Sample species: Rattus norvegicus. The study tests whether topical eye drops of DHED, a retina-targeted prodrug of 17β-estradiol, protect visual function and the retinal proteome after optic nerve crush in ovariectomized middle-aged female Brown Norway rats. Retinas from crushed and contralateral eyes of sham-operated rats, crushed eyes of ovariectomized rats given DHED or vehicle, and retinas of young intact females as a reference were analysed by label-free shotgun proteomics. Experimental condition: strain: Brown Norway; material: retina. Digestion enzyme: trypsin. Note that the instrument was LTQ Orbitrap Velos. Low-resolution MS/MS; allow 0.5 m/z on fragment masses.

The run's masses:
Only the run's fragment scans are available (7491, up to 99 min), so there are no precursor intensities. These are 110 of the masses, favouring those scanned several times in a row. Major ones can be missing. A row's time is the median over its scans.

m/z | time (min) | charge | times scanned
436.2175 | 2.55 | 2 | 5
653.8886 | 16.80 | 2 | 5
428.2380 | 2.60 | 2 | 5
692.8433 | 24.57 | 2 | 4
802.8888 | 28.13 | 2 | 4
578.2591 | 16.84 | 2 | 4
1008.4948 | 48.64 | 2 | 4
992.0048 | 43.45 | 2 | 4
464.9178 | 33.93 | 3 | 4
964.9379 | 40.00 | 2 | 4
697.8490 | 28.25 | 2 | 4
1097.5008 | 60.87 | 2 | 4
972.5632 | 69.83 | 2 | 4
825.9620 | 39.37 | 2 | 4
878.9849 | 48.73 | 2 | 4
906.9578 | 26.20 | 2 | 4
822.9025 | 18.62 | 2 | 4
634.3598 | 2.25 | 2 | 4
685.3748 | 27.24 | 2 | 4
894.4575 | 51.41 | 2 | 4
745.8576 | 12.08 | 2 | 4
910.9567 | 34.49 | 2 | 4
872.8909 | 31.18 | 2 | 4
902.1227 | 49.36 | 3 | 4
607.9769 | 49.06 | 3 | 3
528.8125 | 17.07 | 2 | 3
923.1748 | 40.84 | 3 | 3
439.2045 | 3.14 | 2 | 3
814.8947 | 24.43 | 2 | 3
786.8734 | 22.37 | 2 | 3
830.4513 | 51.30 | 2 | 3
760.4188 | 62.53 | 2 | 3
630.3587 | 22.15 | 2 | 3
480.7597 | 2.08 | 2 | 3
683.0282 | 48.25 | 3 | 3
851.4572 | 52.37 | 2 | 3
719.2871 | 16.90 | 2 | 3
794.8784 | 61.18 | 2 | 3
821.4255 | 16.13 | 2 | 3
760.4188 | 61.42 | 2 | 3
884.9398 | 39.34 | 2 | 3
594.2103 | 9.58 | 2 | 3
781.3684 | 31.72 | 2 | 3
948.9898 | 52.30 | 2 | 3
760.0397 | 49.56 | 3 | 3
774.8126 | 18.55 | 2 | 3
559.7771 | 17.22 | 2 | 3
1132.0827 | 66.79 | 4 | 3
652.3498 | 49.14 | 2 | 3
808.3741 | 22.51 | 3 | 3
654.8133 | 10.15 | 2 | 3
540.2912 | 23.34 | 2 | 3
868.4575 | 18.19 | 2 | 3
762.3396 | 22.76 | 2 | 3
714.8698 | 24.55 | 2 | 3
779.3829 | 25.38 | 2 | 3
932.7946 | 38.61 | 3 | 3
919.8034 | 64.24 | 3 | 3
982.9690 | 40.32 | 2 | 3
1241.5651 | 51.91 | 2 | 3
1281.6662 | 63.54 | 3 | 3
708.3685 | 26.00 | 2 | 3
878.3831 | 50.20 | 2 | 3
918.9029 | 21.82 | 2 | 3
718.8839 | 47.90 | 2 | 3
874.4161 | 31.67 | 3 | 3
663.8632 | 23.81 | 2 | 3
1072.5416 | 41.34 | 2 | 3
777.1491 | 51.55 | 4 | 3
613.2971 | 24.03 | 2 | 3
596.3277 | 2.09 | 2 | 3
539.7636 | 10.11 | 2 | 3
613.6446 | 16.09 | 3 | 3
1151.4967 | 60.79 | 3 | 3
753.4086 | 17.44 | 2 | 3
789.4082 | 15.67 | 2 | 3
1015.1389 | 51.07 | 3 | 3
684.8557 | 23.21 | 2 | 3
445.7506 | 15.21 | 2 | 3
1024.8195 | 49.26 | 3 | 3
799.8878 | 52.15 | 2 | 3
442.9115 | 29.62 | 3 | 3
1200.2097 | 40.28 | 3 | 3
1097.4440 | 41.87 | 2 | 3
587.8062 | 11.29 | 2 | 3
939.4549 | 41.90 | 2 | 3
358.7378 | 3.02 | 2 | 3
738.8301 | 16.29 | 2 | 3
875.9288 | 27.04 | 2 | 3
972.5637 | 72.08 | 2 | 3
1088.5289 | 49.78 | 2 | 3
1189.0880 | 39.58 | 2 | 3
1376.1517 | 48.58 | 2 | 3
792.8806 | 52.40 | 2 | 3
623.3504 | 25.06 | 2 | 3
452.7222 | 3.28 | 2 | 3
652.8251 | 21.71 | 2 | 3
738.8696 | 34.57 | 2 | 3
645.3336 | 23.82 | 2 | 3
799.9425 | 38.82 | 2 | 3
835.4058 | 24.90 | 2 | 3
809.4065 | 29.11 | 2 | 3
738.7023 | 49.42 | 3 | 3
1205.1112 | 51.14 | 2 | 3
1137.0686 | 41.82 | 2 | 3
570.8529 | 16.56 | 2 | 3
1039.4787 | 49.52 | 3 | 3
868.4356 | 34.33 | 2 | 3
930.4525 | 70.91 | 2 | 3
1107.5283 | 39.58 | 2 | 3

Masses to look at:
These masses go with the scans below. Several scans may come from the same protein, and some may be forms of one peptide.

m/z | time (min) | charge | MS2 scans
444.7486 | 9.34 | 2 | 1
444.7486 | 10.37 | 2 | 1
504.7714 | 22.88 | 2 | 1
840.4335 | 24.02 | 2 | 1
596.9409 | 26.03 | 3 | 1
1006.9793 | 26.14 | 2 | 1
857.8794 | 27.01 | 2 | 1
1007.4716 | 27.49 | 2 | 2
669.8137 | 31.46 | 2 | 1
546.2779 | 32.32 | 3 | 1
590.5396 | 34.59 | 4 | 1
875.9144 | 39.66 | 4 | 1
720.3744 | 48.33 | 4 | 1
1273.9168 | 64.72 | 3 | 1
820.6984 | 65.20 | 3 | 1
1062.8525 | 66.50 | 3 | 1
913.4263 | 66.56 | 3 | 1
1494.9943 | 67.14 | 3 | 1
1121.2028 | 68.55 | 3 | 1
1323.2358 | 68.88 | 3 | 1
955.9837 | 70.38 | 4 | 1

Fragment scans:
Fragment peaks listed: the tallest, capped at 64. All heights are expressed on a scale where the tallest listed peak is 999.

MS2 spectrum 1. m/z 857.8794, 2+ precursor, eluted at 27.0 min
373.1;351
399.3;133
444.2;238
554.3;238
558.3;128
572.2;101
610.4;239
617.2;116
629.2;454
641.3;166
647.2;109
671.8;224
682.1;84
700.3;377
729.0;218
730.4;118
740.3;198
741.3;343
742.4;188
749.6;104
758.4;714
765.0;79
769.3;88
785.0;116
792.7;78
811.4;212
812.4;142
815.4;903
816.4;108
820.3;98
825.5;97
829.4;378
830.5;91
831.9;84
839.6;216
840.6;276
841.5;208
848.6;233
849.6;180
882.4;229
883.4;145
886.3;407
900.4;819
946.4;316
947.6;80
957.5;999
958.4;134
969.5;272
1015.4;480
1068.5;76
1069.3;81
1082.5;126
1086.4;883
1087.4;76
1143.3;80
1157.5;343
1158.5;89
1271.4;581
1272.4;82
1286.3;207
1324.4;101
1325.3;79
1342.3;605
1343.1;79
Peptide call: SNQVEAEAADAGQAPEAG (almost certain)
From: Peripherin-2 (Prph2, P17438)
Explained peaks:
y4+	373.1
y5+ +A	444.2
y6+ +Q	572.2
y8+ +AG	700.3
y9+ +D	815.4
y10+ +A	886.3
y11+ +A	957.5
y12+ +E	1086.4
y13+ +A	1157.5
y14+ +E	1286.3
b5+	558.3
b7+ +AE	758.4
b8+ +A	829.4
b9+ +A	900.4
b10+ +D	1015.4
b12+ +AG	1143.3
b13+ +Q	1271.4
y6-H2O+	554.3
b7-H2O+	740.3
b7-NH3+	741.3
b8-H2O+	811.4
b9-H2O+	882.4
b14-H2O+	1324.4
a7+	730.4
y7+ or b6+	629.2
b11-NH3+ or y12-NH3+	1069.3
precursor-H2O++	848.6
b7-NH3+ isotope	742.4
y9+ isotope	816.4
b8+ isotope	830.5
b9-H2O+ isotope	883.4
y11+ isotope	958.4
y12+ isotope	1087.4
y13+ isotope	1158.5
b13+ isotope	1272.4
b14-H2O+ isotope	1325.3

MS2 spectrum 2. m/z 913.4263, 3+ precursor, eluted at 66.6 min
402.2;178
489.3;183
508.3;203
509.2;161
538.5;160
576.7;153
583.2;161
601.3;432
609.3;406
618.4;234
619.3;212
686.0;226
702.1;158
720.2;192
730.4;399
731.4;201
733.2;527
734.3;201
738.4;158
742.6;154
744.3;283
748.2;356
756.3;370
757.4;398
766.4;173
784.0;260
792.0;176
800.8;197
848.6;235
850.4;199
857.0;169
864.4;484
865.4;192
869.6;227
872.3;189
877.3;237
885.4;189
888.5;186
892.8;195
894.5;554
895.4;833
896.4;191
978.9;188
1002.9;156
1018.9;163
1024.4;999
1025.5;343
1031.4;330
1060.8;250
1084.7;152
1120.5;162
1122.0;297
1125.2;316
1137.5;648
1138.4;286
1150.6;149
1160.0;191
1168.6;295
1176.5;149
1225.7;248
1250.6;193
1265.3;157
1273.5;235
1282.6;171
Peptide call: QITREDFATFDYILC[+57.0215]MDESNLR selected as M+1 (almost certain)
From: Low molecular weight phosphotyrosine protein phosphatase (Acp1, P41498)
Explained peaks:
y3+ +NLR	402.2
y4+ +S	489.3
y5+ +E	618.4
y6+ +D	733.2
y7+ +M	864.4
y8+ +C[+57.0215]	1024.4
y9+ +L	1137.5
y10+ +I	1250.6
b12++	744.3
b13++ +I	800.8
b16++ +LC[+57.0215]M	1002.9
b17++ +D	1060.8
b18++ +E	1125.2
b19++ +S	1168.6
b20++ +N	1225.7
b13-H2O++	792.0
b14-H2O++	848.6
y6+ isotope	734.3
y7+ isotope	865.4
y8+ isotope	1025.5
y9+ isotope	1138.4

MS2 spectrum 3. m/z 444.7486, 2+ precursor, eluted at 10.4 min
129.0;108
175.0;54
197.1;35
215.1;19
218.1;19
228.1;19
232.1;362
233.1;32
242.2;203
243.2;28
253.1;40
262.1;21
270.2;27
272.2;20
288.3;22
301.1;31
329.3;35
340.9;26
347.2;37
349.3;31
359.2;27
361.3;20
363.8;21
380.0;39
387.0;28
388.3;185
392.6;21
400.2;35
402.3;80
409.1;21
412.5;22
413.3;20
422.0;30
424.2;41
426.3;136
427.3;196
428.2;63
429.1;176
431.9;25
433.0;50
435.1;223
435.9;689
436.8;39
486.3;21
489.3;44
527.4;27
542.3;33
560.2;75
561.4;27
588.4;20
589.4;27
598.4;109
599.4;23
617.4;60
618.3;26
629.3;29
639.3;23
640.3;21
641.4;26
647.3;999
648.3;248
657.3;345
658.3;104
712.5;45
Peptide call: IKSNVDGR (almost certain)
From: Peripherin-2 (Prph2, P17438)
Explained peaks:
y1+ +R	175.0
y2+ +G	232.1
y3+ +D	347.2
y5+ +NV	560.2
y6+ +S	647.3
y7++ +K	388.3
b2+ +IK	242.2
b6+	657.3
y2-NH3+	215.1
y4-NH3+	429.1
b4-NH3+	426.3
b6-H2O+	639.3
a3+	301.1
precursor-H2O++	435.9
y5+ isotope	561.4
y6+ isotope	648.3
b6+ isotope	658.3

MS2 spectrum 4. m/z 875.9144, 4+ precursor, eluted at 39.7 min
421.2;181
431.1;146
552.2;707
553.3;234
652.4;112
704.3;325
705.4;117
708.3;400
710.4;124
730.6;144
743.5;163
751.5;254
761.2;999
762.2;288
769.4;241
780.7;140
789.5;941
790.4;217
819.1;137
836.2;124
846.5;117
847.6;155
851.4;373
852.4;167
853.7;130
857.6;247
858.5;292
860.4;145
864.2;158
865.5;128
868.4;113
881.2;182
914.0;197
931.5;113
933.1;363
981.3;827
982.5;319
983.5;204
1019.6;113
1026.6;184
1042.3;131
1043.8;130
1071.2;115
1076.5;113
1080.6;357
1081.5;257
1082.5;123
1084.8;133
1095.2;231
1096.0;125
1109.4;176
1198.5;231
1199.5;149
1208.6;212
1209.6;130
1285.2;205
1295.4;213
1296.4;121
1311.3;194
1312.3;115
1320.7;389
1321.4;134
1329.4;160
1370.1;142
Peptide call: unassigned

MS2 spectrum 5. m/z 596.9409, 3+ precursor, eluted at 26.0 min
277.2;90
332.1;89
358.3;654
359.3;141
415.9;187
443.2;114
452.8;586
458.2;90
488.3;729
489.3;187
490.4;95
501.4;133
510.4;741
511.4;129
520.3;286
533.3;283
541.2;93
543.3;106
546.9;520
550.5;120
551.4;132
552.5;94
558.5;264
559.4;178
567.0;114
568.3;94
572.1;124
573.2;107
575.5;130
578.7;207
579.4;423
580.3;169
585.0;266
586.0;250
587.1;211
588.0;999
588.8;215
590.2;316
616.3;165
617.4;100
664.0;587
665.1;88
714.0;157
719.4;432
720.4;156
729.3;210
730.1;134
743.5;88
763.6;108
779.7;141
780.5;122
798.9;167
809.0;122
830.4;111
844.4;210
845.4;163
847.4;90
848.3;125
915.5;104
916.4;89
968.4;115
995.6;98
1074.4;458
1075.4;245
Peptide call: DDTMHETEDVKEAIR (almost certain)
From: Cytochrome b-c1 complex subunit 7 (Uqcrb, K3W4V0)
Explained peaks:
y4+	488.3
y5+ +K	616.3
y6++ +V	358.3
y11++	664.0
b3+ +DDT	332.1
b9+	1074.4
b7++ or y7++	415.9
b6+ or y12++	729.3
y7+ or b7+	830.4
y4+ isotope	489.3
b9+ isotope	1075.4

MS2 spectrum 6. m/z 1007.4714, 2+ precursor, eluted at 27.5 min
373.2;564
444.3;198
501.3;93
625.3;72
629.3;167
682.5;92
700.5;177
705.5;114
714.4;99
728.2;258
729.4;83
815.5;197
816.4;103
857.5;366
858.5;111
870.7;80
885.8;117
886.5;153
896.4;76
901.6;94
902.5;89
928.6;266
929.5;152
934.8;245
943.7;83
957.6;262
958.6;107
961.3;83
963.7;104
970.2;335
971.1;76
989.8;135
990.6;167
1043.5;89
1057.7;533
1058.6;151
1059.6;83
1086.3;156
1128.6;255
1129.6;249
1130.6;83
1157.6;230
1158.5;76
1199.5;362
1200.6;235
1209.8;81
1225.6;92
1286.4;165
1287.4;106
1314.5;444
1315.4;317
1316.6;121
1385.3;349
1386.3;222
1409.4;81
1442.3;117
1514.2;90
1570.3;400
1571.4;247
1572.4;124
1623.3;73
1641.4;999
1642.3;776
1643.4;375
Compared with scan 1, this peptide measures about 299.18 Da heavier. The peaks in common include scan 1's y4+, y5+, y9+, y10+, y11+, y12+, y13+ and y14+. Moved by the same mass: that scan's b5+ to 857.5 (b8+ here), b7+ to 1057.7 (b10+ here), b8+ to 1128.6 (b11+ here), b9+ to 1199.5 (b12+ here), b10+ to 1314.5 (b13+ here).
Peptide call: LGKSN[+0.9840]QVEAEAADAGQAPEAG (more likely than not); or LGKSNQ[+0.9840]VEAEAADAGQAPEAG (less likely)
The site of the modification is ambiguous.
From: Peripherin-2 (Prph2, P17438)
Explained peaks (best match):
y4+	373.2
y5+ +A	444.3
y9+	815.5
y10+ +A	886.5
y11+ +A	957.6
y12+ +E	1086.3
y13+ +A	1157.6
y14+ +E	1286.4
b5+	501.3
b7+ +QV	728.2
b8+ +E	857.5
b9+ +A	928.6
b10+ +E	1057.7
b11+ +A	1128.6
b12+ +A	1199.5
b13+ +D	1314.5
b20++	970.2
y7+ or b6+	629.3
y8+ or a7+	700.5
y15+ or b14+	1385.3
b7+ isotope	729.4
y9+ isotope	816.4
b8+ isotope	858.5
b9+ isotope	929.5
y11+ isotope	958.6
b10+ isotope	1058.6
y13+ isotope	1158.5
b12+ isotope	1200.6
y14+ isotope	1287.4
b13+ isotope	1315.4

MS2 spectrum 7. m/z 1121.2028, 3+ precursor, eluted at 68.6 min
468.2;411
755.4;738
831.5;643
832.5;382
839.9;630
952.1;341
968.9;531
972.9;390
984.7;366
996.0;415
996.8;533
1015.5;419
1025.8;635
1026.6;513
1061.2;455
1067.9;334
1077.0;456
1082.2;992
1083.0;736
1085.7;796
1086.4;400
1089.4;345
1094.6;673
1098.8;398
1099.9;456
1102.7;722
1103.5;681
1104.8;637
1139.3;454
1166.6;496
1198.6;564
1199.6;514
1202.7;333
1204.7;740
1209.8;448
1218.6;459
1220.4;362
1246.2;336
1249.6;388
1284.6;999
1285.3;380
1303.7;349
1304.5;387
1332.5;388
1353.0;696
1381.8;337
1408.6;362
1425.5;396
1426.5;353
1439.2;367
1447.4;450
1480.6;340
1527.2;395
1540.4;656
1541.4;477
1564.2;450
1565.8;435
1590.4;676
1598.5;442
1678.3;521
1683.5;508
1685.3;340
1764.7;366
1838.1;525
Peptide call: LFDLRADQ[+0.9840]ELMTYSHDNIIC[+57.0215]GITSVSFSK (less likely); or LFDLRADQELMTYSHDN[+0.9840]IIC[+57.0215]GITSVSFSK (less likely)
The site of the modification is ambiguous.
From: Guanine nucleotide-binding protein G(I)/G(S)/G(T) subunit beta-1 (Gnb1, P54311), if the peptide is right
Explained peaks (best match):
y4+	468.2
y7+ +TSV	755.4
y10+ +C[+57.0215]GI	1085.7
y11+ +I	1198.6
y16+	1764.7
b7+	831.5
b9+ +Q[+0.9840]E	1089.4
b10+ +L	1202.7
b16++	968.9
b18++ +NI	1083.0
b19++ +I	1139.3
b22++ +C[+57.0215]GI	1304.5
b7+ isotope	832.5
y11+ isotope	1199.6

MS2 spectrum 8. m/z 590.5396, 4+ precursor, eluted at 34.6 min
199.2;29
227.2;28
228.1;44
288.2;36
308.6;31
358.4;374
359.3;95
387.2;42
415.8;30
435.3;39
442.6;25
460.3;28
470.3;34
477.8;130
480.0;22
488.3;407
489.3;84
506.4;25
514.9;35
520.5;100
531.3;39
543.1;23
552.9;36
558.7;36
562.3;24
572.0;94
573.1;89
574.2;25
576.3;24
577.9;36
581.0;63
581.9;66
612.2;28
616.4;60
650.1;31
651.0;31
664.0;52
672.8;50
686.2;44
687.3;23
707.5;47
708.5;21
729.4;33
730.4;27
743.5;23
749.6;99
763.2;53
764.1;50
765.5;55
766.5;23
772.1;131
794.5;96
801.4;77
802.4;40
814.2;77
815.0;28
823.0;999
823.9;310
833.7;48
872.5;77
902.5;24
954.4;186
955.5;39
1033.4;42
Relative to scan 5, the neutral mass is about 570.33 Da heavier. Recurring here: scan 5's y4+, y5+, y6++ and y11++. Moved by the same mass: that scan's b3+ to 902.5 (b8+ here).
Peptide call: LGLMRDDTMHETEDVKEAIR (almost certain)
From: Cytochrome b-c1 complex subunit 7 (Uqcrb, K3W4V0)
Explained peaks:
y2+ +IR	288.2
y4+ +EA	488.3
y5+ +K	616.4
y6++ +V	358.4
y11++	664.0
y13+++ +TM	520.5
y19+++	749.6
b6+	686.2
b7+ +D	801.4
b8+ +T	902.5
b9+ +M	1033.4
b13++	765.5
b14++ +D	823.0
b15++ +V	872.5
y4-H2O+	470.3
y4+ isotope	489.3
b6+ isotope	687.3
b7+ isotope	802.4

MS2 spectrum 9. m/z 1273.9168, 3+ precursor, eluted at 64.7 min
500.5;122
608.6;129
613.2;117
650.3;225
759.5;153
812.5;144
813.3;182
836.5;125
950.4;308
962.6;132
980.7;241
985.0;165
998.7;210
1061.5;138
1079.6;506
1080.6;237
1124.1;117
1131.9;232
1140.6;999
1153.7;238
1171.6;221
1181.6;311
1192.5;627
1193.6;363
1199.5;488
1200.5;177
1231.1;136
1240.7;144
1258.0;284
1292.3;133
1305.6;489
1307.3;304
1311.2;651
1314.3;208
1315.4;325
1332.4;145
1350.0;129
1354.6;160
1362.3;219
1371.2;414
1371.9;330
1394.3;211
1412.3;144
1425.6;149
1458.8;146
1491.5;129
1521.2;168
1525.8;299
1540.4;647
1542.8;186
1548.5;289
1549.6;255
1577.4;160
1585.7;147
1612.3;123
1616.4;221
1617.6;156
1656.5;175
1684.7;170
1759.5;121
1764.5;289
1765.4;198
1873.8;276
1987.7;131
Peptide call: FLHTALESVSNPEDPEC[+57.0215]ESEGWLLENSVSETWK (highly likely)
From: Peripherin-2 (Prph2, P17438)
Explained peaks:
y5+	650.3
y7+ +SV	836.5
y8+ +N	950.4
y9+ +E	1079.6
y10+ +L	1192.5
y11+ +L	1305.6
y12+ +W	1491.5
y13+ +G	1548.5
y19++	1140.6
y22++ +PED	1311.2
b7+	812.5
b11+	1199.5
b13+ +PE	1425.6
b14+ +D	1540.4
b22++	1258.0
b24++ +LL	1371.2
b28++	1585.7
y9-H2O+	1061.5
b24-H2O++	1362.3
b30-H2O++	1684.7
a11+	1171.6
y9+ isotope	1080.6
y10+ isotope	1193.6
b11+ isotope	1200.5
y13+ isotope	1549.6

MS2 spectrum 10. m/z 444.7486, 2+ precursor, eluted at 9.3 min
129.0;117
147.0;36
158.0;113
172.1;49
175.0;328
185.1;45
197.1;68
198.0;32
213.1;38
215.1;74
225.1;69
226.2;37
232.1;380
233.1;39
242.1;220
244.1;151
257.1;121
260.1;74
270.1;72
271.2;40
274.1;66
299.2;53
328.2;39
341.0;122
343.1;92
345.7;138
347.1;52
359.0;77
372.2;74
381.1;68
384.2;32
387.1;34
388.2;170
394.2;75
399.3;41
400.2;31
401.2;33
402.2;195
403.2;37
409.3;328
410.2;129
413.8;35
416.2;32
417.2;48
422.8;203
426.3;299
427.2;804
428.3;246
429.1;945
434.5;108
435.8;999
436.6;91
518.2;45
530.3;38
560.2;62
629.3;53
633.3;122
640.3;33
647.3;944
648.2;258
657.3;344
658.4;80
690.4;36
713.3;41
Same precursor as scan 3. Recurring here: that scan's b2+, b6+, y1+, y2+, y3+, y5+, y6+ and y7++.
Peptide call: IKSNVDGR (almost certain)
From: Peripherin-2 (Prph2, P17438)
Explained peaks:
y1+ +R	175.0
y2+ +G	232.1
y3+ +D	347.1
y5+ +NV	560.2
y6+ +S	647.3
y7++ +K	388.2
b2+ +IK	242.1
b6+	657.3
y1-NH3+	158.0
b2-NH3+	225.1
b4-NH3+	426.3
b6-NH3+	640.3
precursor-H2O++	435.8
y6+ isotope	648.2
b6+ isotope	658.4

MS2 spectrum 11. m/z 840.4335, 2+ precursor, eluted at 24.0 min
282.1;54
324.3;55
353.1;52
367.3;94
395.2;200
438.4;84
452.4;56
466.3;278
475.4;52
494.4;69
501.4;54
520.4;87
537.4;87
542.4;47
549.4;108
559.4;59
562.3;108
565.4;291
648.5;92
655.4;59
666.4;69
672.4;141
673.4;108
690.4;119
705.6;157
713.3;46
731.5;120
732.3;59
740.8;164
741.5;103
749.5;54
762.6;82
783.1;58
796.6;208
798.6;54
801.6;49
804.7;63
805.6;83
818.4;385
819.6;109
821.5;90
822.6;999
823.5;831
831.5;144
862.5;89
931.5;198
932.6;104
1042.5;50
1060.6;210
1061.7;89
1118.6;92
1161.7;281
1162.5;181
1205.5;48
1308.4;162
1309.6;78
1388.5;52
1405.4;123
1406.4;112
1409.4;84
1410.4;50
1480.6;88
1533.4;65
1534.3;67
Peptide call: AQATFTEIKQSAEQK (almost certain)
From: Complexin 4 (Cplx4, D3ZM85)
Explained peaks:
y4+	475.4
y5+ +S	562.3
y6+ +Q	690.4
y7+ +K	818.4
y8+ +I	931.5
y8++	466.3
y9+ +E	1060.6
y10+ +T	1161.7
y12++ +TF	705.6
y13++ +A	740.8
b7+	749.5
b8+ +I	862.5
b10+ +KQ	1118.6
b11+ +S	1205.5
y6-H2O+	672.4
y7-NH3+	801.6
y9-H2O+	1042.5
b5-H2O+	501.4
precursor-H2O++	831.5
y7+ isotope	819.6
y8+ isotope	932.6
y9+ isotope	1061.7
y10+ isotope	1162.5

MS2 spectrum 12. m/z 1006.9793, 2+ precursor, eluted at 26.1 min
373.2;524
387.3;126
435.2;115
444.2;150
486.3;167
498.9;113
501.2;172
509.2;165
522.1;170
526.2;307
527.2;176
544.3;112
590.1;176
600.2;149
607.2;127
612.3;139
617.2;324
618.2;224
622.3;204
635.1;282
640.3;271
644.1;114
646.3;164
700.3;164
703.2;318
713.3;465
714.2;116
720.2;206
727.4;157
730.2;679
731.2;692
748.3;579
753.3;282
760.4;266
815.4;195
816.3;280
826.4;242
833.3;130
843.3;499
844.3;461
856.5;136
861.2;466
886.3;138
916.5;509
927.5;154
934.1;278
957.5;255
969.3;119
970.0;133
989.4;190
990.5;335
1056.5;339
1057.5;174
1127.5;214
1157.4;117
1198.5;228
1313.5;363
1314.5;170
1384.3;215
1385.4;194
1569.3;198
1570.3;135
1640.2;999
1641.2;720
Relative to scan 1, the neutral mass is about 298.20 Da heavier. The peaks in common include that scan's y4+, y5+, y8+, y9+, y10+, y11+ and y13+. Shifted by that mass: that scan's b5+ to 856.5 (b8+ here), b7+ to 1056.5 (b10+ here), b8+ to 1127.5 (b11+ here), b9+ to 1198.5 (b12+ here), b10+ to 1313.5 (b13+ here).
Peptide call: LGKSNQVEAEAADAGQAPEAG (almost certain)
From: Peripherin-2 (Prph2, P17438)
Explained peaks:
y4+	373.2
y5+ +A	444.2
y8+ +AGQ	700.3
y9+ +D	815.4
y10+ +A	886.3
y11+ +A	957.5
y13+ +AE	1157.4
b7+	727.4
b8+ +E	856.5
b9+ +A	927.5
b10+ +E	1056.5
b11+ +A	1127.5
b12+ +A	1198.5
b13+ +D	1313.5
b19++	934.1
y7-NH3+	612.3
b10+ isotope	1057.5
b13+ isotope	1314.5

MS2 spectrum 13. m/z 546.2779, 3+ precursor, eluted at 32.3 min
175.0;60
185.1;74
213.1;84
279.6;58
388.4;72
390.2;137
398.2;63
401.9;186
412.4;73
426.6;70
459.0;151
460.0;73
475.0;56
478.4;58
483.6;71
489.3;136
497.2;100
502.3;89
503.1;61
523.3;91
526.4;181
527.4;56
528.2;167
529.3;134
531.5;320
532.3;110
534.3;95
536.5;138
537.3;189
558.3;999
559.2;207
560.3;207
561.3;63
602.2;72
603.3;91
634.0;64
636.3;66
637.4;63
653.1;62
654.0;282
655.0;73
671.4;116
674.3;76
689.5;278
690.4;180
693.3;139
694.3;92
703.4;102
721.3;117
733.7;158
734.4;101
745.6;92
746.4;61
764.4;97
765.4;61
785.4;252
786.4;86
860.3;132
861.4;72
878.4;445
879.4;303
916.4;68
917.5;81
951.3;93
Peptide call: GIKQMYMNLPQGEK (almost certain)
From: Glutamine synthetase (Glul, P09606)
Explained peaks:
y6+	671.4
y7+ +N	785.4
y8+ +M	916.4
y8++	459.0
y12++	733.7
b6+	721.3
b7++ +M	426.6
b6-H2O+	703.4
b9-H2O++ or y9-H2O++	531.5
y5+ or b5+	558.3
y7+ isotope	786.4

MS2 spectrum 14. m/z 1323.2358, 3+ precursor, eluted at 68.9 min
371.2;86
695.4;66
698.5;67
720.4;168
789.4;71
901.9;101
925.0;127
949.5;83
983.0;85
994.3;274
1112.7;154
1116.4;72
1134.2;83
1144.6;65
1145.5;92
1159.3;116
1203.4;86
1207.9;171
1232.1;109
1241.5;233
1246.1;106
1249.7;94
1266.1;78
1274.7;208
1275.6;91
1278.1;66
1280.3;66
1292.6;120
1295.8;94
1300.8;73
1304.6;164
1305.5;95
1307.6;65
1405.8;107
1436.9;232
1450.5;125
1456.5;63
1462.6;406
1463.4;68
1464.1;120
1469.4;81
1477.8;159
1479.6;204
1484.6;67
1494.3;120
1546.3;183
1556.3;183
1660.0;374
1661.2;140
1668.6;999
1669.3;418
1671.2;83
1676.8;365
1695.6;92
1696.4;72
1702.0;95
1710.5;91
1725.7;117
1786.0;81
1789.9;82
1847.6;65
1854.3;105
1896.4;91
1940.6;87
Peptide call: C[+57.0215]VEELPEWN[+0.9840]FDGSSTFQSEGSNSDMYLHPVAMFR (less likely)
From: Glutamine synthetase (Glul, P09606), if the peptide is right
Explained peaks:
y6+	720.4
y20++	1159.3
y22++ +SS	1246.1
y23++ +G	1274.7
y25++ +FD	1405.8
y30++	1725.7
b12+	1477.8
y9-NH3+	1116.4
b3-H2O+	371.2
y27++ or b27++	1556.3

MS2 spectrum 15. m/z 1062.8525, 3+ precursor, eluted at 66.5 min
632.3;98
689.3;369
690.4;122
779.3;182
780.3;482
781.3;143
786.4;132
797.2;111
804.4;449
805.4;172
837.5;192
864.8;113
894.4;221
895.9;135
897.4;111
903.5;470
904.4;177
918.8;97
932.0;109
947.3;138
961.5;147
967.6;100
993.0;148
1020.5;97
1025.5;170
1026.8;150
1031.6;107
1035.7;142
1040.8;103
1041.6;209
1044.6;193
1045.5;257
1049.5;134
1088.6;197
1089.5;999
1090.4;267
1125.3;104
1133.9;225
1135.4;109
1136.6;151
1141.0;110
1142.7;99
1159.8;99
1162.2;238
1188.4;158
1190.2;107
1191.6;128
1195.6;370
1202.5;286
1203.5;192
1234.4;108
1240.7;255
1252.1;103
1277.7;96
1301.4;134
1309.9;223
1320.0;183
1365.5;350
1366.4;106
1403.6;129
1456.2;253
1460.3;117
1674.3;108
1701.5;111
Peptide call: QM[+15.9949]YMNLPQGEKIQLMYIWVDGTGEGLR (about even); or QMYM[+15.9949]NLPQGEKIQLMYIWVDGTGEGLR (less likely)
The site of the modification is ambiguous.
From: Glutamine synthetase (Glul, P09606)
Explained peaks (best match):
y6+	632.3
y7+ +G	689.3
y8+ +D	804.4
y9+ +V	903.5
y10+ +W	1089.5
y11+ +I	1202.5
y12+ +Y	1365.5
y21++	1195.6
y22++ +L	1252.1
y25++ +YMN	1456.2
y26+++ +M[+15.9949]	1020.5
b6+	797.2
b7+ +P	894.4
b16++	993.0
b17++ +I	1049.5
b18++ +W	1142.7
y8-H2O+	786.4
b6-H2O+	779.3
b20-H2O++	1240.7
b6-NH3+ or b13-H2O++	780.3
y7+ isotope	690.4
y9+ isotope	904.4
y10+ isotope	1090.4
y11+ isotope	1203.5
y12+ isotope	1366.4

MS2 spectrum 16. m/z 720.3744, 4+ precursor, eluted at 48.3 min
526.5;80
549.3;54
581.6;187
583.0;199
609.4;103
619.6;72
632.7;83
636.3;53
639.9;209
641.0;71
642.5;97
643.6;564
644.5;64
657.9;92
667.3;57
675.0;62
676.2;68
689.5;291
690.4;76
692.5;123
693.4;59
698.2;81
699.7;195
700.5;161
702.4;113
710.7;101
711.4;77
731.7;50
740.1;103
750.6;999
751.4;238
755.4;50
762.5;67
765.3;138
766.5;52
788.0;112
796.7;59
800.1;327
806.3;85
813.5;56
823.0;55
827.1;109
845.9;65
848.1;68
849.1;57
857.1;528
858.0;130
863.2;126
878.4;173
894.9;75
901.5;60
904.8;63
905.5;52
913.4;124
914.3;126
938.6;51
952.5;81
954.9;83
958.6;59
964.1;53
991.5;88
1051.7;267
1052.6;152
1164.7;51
Peptide call: no confident match

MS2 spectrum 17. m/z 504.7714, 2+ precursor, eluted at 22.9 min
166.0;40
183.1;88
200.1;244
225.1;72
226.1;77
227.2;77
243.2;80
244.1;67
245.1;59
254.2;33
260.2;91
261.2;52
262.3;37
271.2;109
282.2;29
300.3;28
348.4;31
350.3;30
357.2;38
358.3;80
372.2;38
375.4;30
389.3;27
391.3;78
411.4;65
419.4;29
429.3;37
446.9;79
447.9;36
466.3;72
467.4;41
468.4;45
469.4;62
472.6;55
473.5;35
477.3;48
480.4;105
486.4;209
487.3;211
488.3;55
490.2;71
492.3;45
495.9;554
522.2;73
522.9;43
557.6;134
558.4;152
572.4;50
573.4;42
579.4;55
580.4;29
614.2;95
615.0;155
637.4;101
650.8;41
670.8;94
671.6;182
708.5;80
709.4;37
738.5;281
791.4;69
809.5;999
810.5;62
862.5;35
Relative to scan 11, this peptide measures about 671.32 Da lighter. Recurring here: scan 11's b8+. Shifted by that mass: scan 11's y8+ to 260.2 (y2+ here), y9+ to 389.3 (y3+ here).
Peptide call: AQATFTEIK (almost certain)
From: Complexin 4 (Cplx4, D3ZM85)
Explained peaks:
y2+ +IK	260.2
y3+ +E	389.3
y5+ +FT	637.4
y6+ +T	738.5
y7+ +A	809.5
b2+ +AQ	200.1
b3+ +A	271.2
b8+	862.5
y7-H2O+	791.4
b2-NH3+	183.1
b3-NH3+	254.2
precursor-H2O++	495.9
y7+ isotope	810.5

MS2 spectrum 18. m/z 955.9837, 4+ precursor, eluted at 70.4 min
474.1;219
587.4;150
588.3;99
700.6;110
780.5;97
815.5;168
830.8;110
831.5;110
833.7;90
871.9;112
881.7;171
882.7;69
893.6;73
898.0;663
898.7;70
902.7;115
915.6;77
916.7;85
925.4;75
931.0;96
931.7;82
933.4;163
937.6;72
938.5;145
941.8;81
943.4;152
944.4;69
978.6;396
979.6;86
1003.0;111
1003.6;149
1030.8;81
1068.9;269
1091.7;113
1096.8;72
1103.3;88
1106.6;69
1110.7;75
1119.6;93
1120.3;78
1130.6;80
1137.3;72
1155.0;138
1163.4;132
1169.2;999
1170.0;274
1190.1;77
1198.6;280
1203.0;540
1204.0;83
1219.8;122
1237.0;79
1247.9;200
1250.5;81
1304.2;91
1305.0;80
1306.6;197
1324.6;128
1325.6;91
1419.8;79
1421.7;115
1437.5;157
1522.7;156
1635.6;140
Peptide call: LTTPTYGDLNHLVSATMSGVTTC[+57.0215]LRFPGQLNADLR selected as M+1 (more likely than not)
From: Tubulin beta-5 chain (Tubb5, P69897) (or a close relative), if the peptide is right
Explained peaks:
y4+	474.1
y10+	1130.6
y12++ +LR	700.6
y13++ +C[+57.0215]	780.5
y15++ +TT	881.7
y16++ +V	931.0
y18++ +SG	1003.0
y19++ +M	1068.9
y21++ +AT	1155.0
y23++ +VS	1247.9
y24++ +L	1304.2
y25+++ +H	915.6
y32+++	1169.2
y33+++ +T	1203.0

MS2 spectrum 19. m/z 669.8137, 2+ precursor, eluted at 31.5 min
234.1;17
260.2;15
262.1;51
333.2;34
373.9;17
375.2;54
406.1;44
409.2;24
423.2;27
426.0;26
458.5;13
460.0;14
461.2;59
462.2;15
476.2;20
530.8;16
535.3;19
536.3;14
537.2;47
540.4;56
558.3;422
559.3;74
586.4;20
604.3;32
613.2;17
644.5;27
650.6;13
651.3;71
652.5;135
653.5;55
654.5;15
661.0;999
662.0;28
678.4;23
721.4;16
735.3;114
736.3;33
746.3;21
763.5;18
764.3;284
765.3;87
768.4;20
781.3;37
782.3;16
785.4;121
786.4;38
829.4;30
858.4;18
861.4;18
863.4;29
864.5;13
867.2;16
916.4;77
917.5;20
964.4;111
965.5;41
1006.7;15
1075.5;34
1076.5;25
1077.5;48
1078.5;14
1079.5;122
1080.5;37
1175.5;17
Relative to scan 13, the neutral mass is about 298.20 Da lighter. Shared peaks include scan 13's y7+ and y8+. Shifted by that mass: that scan's b6+ to 423.2 (b3+ here).
Peptide call: QMYMNLPQGEK (almost certain)
From: Glutamine synthetase (Glul, P09606)
Explained peaks:
y3+ +GEK	333.2
y4+ +Q	461.2
y5+ +P	558.3
y7+ +NL	785.4
y8+ +M	916.4
y9+ +Y	1079.5
b3+ +QMY	423.2
b6+ +MNL	781.3
y7-NH3+	768.4
b3-NH3+	406.1
b4-NH3+	537.2
b5-NH3+	651.3
b6-NH3+	764.3
precursor-H2O++	661.0
y4+ isotope	462.2
y5+ isotope	559.3
b6-NH3+ isotope	765.3
b6+ isotope	782.3
y7+ isotope	786.4
y8+ isotope	917.5
y9+ isotope	1080.5

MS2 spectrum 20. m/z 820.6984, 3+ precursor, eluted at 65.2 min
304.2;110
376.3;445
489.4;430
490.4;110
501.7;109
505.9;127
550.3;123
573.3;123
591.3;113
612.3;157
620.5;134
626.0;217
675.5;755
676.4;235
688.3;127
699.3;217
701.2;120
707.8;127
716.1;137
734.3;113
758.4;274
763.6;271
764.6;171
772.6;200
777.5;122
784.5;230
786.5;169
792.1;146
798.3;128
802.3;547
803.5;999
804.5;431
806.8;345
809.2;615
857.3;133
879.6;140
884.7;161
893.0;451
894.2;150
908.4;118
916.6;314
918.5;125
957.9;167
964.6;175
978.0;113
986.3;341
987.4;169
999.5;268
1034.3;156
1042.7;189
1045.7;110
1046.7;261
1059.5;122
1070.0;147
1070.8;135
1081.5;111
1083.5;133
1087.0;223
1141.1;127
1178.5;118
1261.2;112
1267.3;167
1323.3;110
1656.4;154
Peptide call: C[+57.0215]C[+57.0215]GNNGFRDWFEIQWISNR selected as M+1 (almost certain)
From: Peripherin-2 (Prph2, P17438)
Explained peaks:
y3+ +SNR	376.3
y4+ +I	489.4
y5+ +W	675.5
y6+ +Q	803.5
y7+ +I	916.6
y8+ +E	1045.7
y17++	1070.0
b9+	1081.5
b11++ +WF	707.8
b12++ +E	772.6
b14++ +IQ	893.0
b15++ +W	986.3
b16++ +I	1042.7
y6-NH3+	786.5
y18-H2O++	1141.1
b12-H2O++	763.6
y4+ isotope	490.4
y5+ isotope	676.4
y6+ isotope	804.5

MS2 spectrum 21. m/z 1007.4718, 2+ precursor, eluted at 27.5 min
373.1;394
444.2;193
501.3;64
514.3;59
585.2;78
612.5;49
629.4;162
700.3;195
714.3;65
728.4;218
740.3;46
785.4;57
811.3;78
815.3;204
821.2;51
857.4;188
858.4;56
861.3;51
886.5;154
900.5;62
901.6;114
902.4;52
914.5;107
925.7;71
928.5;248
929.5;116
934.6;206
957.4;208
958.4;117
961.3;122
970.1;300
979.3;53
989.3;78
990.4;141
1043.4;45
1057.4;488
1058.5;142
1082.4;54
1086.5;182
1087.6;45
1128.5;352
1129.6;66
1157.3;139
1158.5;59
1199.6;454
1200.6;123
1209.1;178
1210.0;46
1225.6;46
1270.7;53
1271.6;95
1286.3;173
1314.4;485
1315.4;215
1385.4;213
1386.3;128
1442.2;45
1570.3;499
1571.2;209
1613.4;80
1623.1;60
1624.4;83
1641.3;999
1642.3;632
Relative to scan 12, this peptide measures about 0.99 Da heavier. Shared peaks include scan 12's y4+, y5+, y8+, y9+, y10+, y11+ and y13+.
Peptide call: LGKSN[+0.9840]QVEAEAADAGQAPEAG (more likely than not); or LGKSNQ[+0.9840]VEAEAADAGQAPEAG (less likely)
The site of the modification is ambiguous.
From: Peripherin-2 (Prph2, P17438)
Explained peaks (best match):
y4+	373.1
y5+ +A	444.2
y8+ +AGQ	700.3
y9+ +D	815.3
y10+ +A	886.5
y11+ +A	957.4
y12+ +E	1086.5
y13+ +A	1157.3
y14+ +E	1286.3
b5+	501.3
b7+ +QV	728.4
b8+ +E	857.4
b9+ +A	928.5
b10+ +E	1057.4
b11+ +A	1128.5
b12+ +A	1199.6
b13+ +D	1314.4
b19++	934.6
b20++ +A	970.1
a9+	900.5
y7+ or b6+	629.4
y15+ or b14+	1385.4
b8+ isotope	858.4
b9+ isotope	929.5
y11+ isotope	958.4
b10+ isotope	1058.5
y12+ isotope	1087.6
b11+ isotope	1129.6
b12+ isotope	1200.6
b13+ isotope	1315.4

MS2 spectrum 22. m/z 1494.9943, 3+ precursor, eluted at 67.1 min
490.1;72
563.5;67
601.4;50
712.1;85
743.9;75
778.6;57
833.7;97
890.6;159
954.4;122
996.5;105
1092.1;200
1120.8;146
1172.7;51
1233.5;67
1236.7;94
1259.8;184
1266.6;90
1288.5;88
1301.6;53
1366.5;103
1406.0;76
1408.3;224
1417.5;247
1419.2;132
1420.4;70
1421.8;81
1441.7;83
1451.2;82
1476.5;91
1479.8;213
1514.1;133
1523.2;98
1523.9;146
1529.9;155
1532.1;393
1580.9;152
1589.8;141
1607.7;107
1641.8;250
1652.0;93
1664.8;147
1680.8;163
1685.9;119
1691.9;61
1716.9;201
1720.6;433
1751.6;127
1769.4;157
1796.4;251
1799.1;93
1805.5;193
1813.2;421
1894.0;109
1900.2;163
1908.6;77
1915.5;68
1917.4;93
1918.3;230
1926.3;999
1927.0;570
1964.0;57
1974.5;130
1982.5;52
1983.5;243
Peptide call: C[+57.0215]VEELPEWNFDGSSTFQSEGSNSDMYLHPVAMFRDPFR selected as M+1 (highly likely)
From: Glutamine synthetase (Glul, P09606)
Explained peaks:
y12++	743.9
y14++ +MY	890.6
y18++	1092.1
y19++ +G	1120.8
y23++	1366.5
y27++	1532.1
y28++ +D	1589.8
y30++ +NF	1720.6
y31++ +W	1813.2
y33++ +PE	1926.3
y37+++	1441.7
b12+	1476.5
b15+ +SST	1751.6
b25++	1417.5
y16-H2O+	1964.0
y25-H2O++	1451.2
y27-H2O++	1523.2
y28-H2O++	1580.9
y33-H2O++	1917.4
a4+	490.1

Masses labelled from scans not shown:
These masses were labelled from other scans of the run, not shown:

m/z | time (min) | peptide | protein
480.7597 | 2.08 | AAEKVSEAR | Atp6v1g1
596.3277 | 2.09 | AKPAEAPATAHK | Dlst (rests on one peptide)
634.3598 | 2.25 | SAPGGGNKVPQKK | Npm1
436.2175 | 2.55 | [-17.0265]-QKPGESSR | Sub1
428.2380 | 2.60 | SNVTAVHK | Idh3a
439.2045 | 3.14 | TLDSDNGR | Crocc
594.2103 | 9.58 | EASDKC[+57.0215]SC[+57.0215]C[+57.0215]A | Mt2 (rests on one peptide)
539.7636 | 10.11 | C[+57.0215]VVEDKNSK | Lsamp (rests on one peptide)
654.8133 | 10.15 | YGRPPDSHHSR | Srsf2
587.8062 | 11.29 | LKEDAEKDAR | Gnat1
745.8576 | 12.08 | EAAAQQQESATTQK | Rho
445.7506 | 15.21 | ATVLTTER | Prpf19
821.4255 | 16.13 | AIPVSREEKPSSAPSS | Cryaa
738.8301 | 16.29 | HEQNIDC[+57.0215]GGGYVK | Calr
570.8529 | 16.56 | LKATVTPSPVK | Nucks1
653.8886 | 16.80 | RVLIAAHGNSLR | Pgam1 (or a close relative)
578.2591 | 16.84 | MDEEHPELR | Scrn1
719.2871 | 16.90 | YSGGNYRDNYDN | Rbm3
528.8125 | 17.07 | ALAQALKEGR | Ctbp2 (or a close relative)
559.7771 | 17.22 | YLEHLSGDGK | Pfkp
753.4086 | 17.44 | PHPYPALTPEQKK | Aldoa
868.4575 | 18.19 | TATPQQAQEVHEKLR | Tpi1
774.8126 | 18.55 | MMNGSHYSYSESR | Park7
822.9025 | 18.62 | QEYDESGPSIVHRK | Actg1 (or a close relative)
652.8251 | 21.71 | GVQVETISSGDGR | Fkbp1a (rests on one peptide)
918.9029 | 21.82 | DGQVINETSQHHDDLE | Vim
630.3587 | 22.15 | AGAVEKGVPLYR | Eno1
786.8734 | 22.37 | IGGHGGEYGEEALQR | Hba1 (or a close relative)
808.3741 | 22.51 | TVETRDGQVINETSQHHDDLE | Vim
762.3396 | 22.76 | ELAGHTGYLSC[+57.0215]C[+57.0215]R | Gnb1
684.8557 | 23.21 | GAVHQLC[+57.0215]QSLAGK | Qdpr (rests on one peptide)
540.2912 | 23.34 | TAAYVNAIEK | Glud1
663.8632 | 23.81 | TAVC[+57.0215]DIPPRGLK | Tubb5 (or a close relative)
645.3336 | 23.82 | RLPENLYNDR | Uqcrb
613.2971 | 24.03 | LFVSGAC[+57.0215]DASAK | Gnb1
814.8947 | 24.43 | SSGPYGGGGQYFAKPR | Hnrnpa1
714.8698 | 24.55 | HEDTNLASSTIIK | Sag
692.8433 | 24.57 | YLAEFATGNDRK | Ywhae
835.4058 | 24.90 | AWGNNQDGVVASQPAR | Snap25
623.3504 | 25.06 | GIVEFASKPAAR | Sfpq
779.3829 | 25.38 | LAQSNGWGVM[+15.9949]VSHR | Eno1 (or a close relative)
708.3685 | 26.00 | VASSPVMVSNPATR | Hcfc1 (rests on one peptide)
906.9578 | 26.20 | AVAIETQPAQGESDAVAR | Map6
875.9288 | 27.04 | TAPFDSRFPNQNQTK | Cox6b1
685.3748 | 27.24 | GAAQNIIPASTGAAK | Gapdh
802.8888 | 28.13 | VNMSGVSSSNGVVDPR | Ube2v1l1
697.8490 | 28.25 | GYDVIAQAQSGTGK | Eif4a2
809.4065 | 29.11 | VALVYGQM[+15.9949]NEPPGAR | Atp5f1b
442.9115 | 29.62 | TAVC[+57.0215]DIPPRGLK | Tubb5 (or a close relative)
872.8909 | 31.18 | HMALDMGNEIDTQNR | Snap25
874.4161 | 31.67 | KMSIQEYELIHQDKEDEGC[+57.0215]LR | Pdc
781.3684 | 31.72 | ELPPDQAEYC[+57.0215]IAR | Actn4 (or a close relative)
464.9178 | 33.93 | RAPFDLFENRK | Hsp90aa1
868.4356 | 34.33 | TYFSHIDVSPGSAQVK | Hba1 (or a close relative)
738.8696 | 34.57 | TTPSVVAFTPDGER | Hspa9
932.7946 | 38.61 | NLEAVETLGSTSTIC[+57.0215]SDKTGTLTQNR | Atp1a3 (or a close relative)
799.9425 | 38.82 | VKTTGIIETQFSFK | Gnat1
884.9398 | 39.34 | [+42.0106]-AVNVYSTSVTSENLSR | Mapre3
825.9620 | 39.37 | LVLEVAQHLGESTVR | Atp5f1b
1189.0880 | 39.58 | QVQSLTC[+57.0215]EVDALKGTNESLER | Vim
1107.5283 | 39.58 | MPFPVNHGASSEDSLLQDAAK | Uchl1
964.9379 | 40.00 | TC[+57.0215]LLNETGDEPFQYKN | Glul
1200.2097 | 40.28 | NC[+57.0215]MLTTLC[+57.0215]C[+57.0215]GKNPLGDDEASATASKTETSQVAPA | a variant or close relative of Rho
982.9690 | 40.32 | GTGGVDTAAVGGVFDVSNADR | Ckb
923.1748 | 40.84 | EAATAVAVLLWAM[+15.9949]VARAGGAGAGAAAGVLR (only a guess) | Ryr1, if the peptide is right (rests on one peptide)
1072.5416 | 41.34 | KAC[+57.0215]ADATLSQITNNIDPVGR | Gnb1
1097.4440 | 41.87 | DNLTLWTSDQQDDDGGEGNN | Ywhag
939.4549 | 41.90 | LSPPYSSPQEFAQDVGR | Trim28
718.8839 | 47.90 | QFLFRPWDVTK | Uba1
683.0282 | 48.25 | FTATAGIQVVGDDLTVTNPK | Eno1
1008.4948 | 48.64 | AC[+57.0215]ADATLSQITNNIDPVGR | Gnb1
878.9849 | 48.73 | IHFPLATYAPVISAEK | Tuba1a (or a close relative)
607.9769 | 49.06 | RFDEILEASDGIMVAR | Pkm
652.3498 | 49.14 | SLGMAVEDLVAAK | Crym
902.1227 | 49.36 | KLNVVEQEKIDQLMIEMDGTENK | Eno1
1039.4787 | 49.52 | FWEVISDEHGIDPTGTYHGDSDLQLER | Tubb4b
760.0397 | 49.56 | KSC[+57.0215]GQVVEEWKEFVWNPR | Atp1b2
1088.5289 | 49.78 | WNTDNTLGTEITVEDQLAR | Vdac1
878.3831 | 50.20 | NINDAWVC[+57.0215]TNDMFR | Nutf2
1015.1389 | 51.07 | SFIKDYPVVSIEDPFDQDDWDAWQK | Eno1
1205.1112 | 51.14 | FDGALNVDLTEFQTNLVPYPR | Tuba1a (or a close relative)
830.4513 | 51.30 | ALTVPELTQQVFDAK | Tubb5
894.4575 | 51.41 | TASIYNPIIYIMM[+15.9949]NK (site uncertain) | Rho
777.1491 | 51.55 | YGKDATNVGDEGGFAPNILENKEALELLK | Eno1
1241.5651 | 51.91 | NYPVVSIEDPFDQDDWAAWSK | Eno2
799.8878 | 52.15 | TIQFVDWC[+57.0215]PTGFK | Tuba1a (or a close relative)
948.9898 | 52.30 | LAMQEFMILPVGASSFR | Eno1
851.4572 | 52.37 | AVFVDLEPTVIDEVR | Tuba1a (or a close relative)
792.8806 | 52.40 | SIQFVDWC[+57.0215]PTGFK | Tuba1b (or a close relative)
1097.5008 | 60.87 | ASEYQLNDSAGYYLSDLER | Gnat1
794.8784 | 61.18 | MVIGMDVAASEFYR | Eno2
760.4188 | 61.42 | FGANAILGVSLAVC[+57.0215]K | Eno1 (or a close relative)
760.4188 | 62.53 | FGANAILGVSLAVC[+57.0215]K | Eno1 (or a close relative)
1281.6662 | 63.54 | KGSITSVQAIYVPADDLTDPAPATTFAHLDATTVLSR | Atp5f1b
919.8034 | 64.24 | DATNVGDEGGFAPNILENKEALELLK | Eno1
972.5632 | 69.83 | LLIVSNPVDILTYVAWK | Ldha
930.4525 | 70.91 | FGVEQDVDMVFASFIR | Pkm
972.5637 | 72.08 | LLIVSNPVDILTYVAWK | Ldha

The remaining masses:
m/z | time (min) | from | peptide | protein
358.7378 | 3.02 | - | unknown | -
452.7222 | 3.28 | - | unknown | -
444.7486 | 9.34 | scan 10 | IKSNVDGR | Prph2
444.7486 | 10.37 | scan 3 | IKSNVDGR | Prph2
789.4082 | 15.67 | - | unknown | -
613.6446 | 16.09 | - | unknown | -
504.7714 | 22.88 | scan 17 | AQATFTEIK | Cplx4
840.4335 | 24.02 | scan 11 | AQATFTEIKQSAEQK | Cplx4
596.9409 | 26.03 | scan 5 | DDTMHETEDVKEAIR | Uqcrb
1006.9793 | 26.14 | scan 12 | LGKSNQVEAEAADAGQAPEAG | Prph2
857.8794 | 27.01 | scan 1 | SNQVEAEAADAGQAPEAG | Prph2
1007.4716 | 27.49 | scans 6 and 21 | LGKSN[+0.9840]QVEAEAADAGQAPEAG (site uncertain) | Prph2
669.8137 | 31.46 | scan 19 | QMYMNLPQGEK | Glul
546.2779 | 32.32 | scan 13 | GIKQMYMNLPQGEK | Glul
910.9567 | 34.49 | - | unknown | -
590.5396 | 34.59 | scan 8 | LGLMRDDTMHETEDVKEAIR | Uqcrb
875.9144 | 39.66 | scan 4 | unknown | -
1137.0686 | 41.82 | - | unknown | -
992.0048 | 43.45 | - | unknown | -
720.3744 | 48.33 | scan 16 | unknown | -
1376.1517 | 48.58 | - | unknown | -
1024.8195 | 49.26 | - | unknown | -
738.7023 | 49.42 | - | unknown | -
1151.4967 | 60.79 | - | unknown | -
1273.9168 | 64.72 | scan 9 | FLHTALESVSNPEDPEC[+57.0215]ESEGWLLENSVSETWK | Prph2
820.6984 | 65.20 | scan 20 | C[+57.0215]C[+57.0215]GNNGFRDWFEIQWISNR selected as M+1 | Prph2
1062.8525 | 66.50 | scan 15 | QM[+15.9949]YMNLPQGEKIQLMYIWVDGTGEGLR (site uncertain) | Glul
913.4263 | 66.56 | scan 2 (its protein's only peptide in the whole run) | QITREDFATFDYILC[+57.0215]MDESNLR selected as M+1 | Acp1 (rests on one peptide)
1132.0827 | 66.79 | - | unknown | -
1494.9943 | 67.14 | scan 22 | C[+57.0215]VEELPEWNFDGSSTFQSEGSNSDMYLHPVAMFRDPFR selected as M+1 | Glul
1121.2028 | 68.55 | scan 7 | LFDLRADQ[+0.9840]ELMTYSHDNIIC[+57.0215]GITSVSFSK (only a guess) | Gnb1, if the peptide is right
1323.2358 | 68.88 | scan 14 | C[+57.0215]VEELPEWN[+0.9840]FDGSSTFQSEGSNSDMYLHPVAMFR (only a guess) | Glul, if the peptide is right
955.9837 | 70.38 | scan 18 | LTTPTYGDLNHLVSATMSGVTTC[+57.0215]LRFPGQLNADLR selected as M+1 (uncertain) | Tubb5 (or a close relative), if the peptide is right

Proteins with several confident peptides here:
- Scans 1, 3, 6, 9, 10, 12, 20 and 21: 5 peptides of Peripherin-2 (Prph2, P17438). These scans cover residues 165-183, 196-203, 285-317 and 326-346 of its 346 residues.
- Scans 5 and 8: 2 peptides of Cytochrome b-c1 complex subunit 7 (Uqcrb, K3W4V0). These scans cover residues 30-49 of its 111 residues.
- Scans 11 and 17: 2 peptides of Complexin 4 (Cplx4, D3ZM85). These scans cover residues 142-156 of its 160 residues.
- Scans 13, 15, 19 and 22: 4 peptides of Glutamine synthetase (Glul, P09606). These scans cover residues 12-41 and 53-90 of its 373 residues. Scan 14 may belong here too.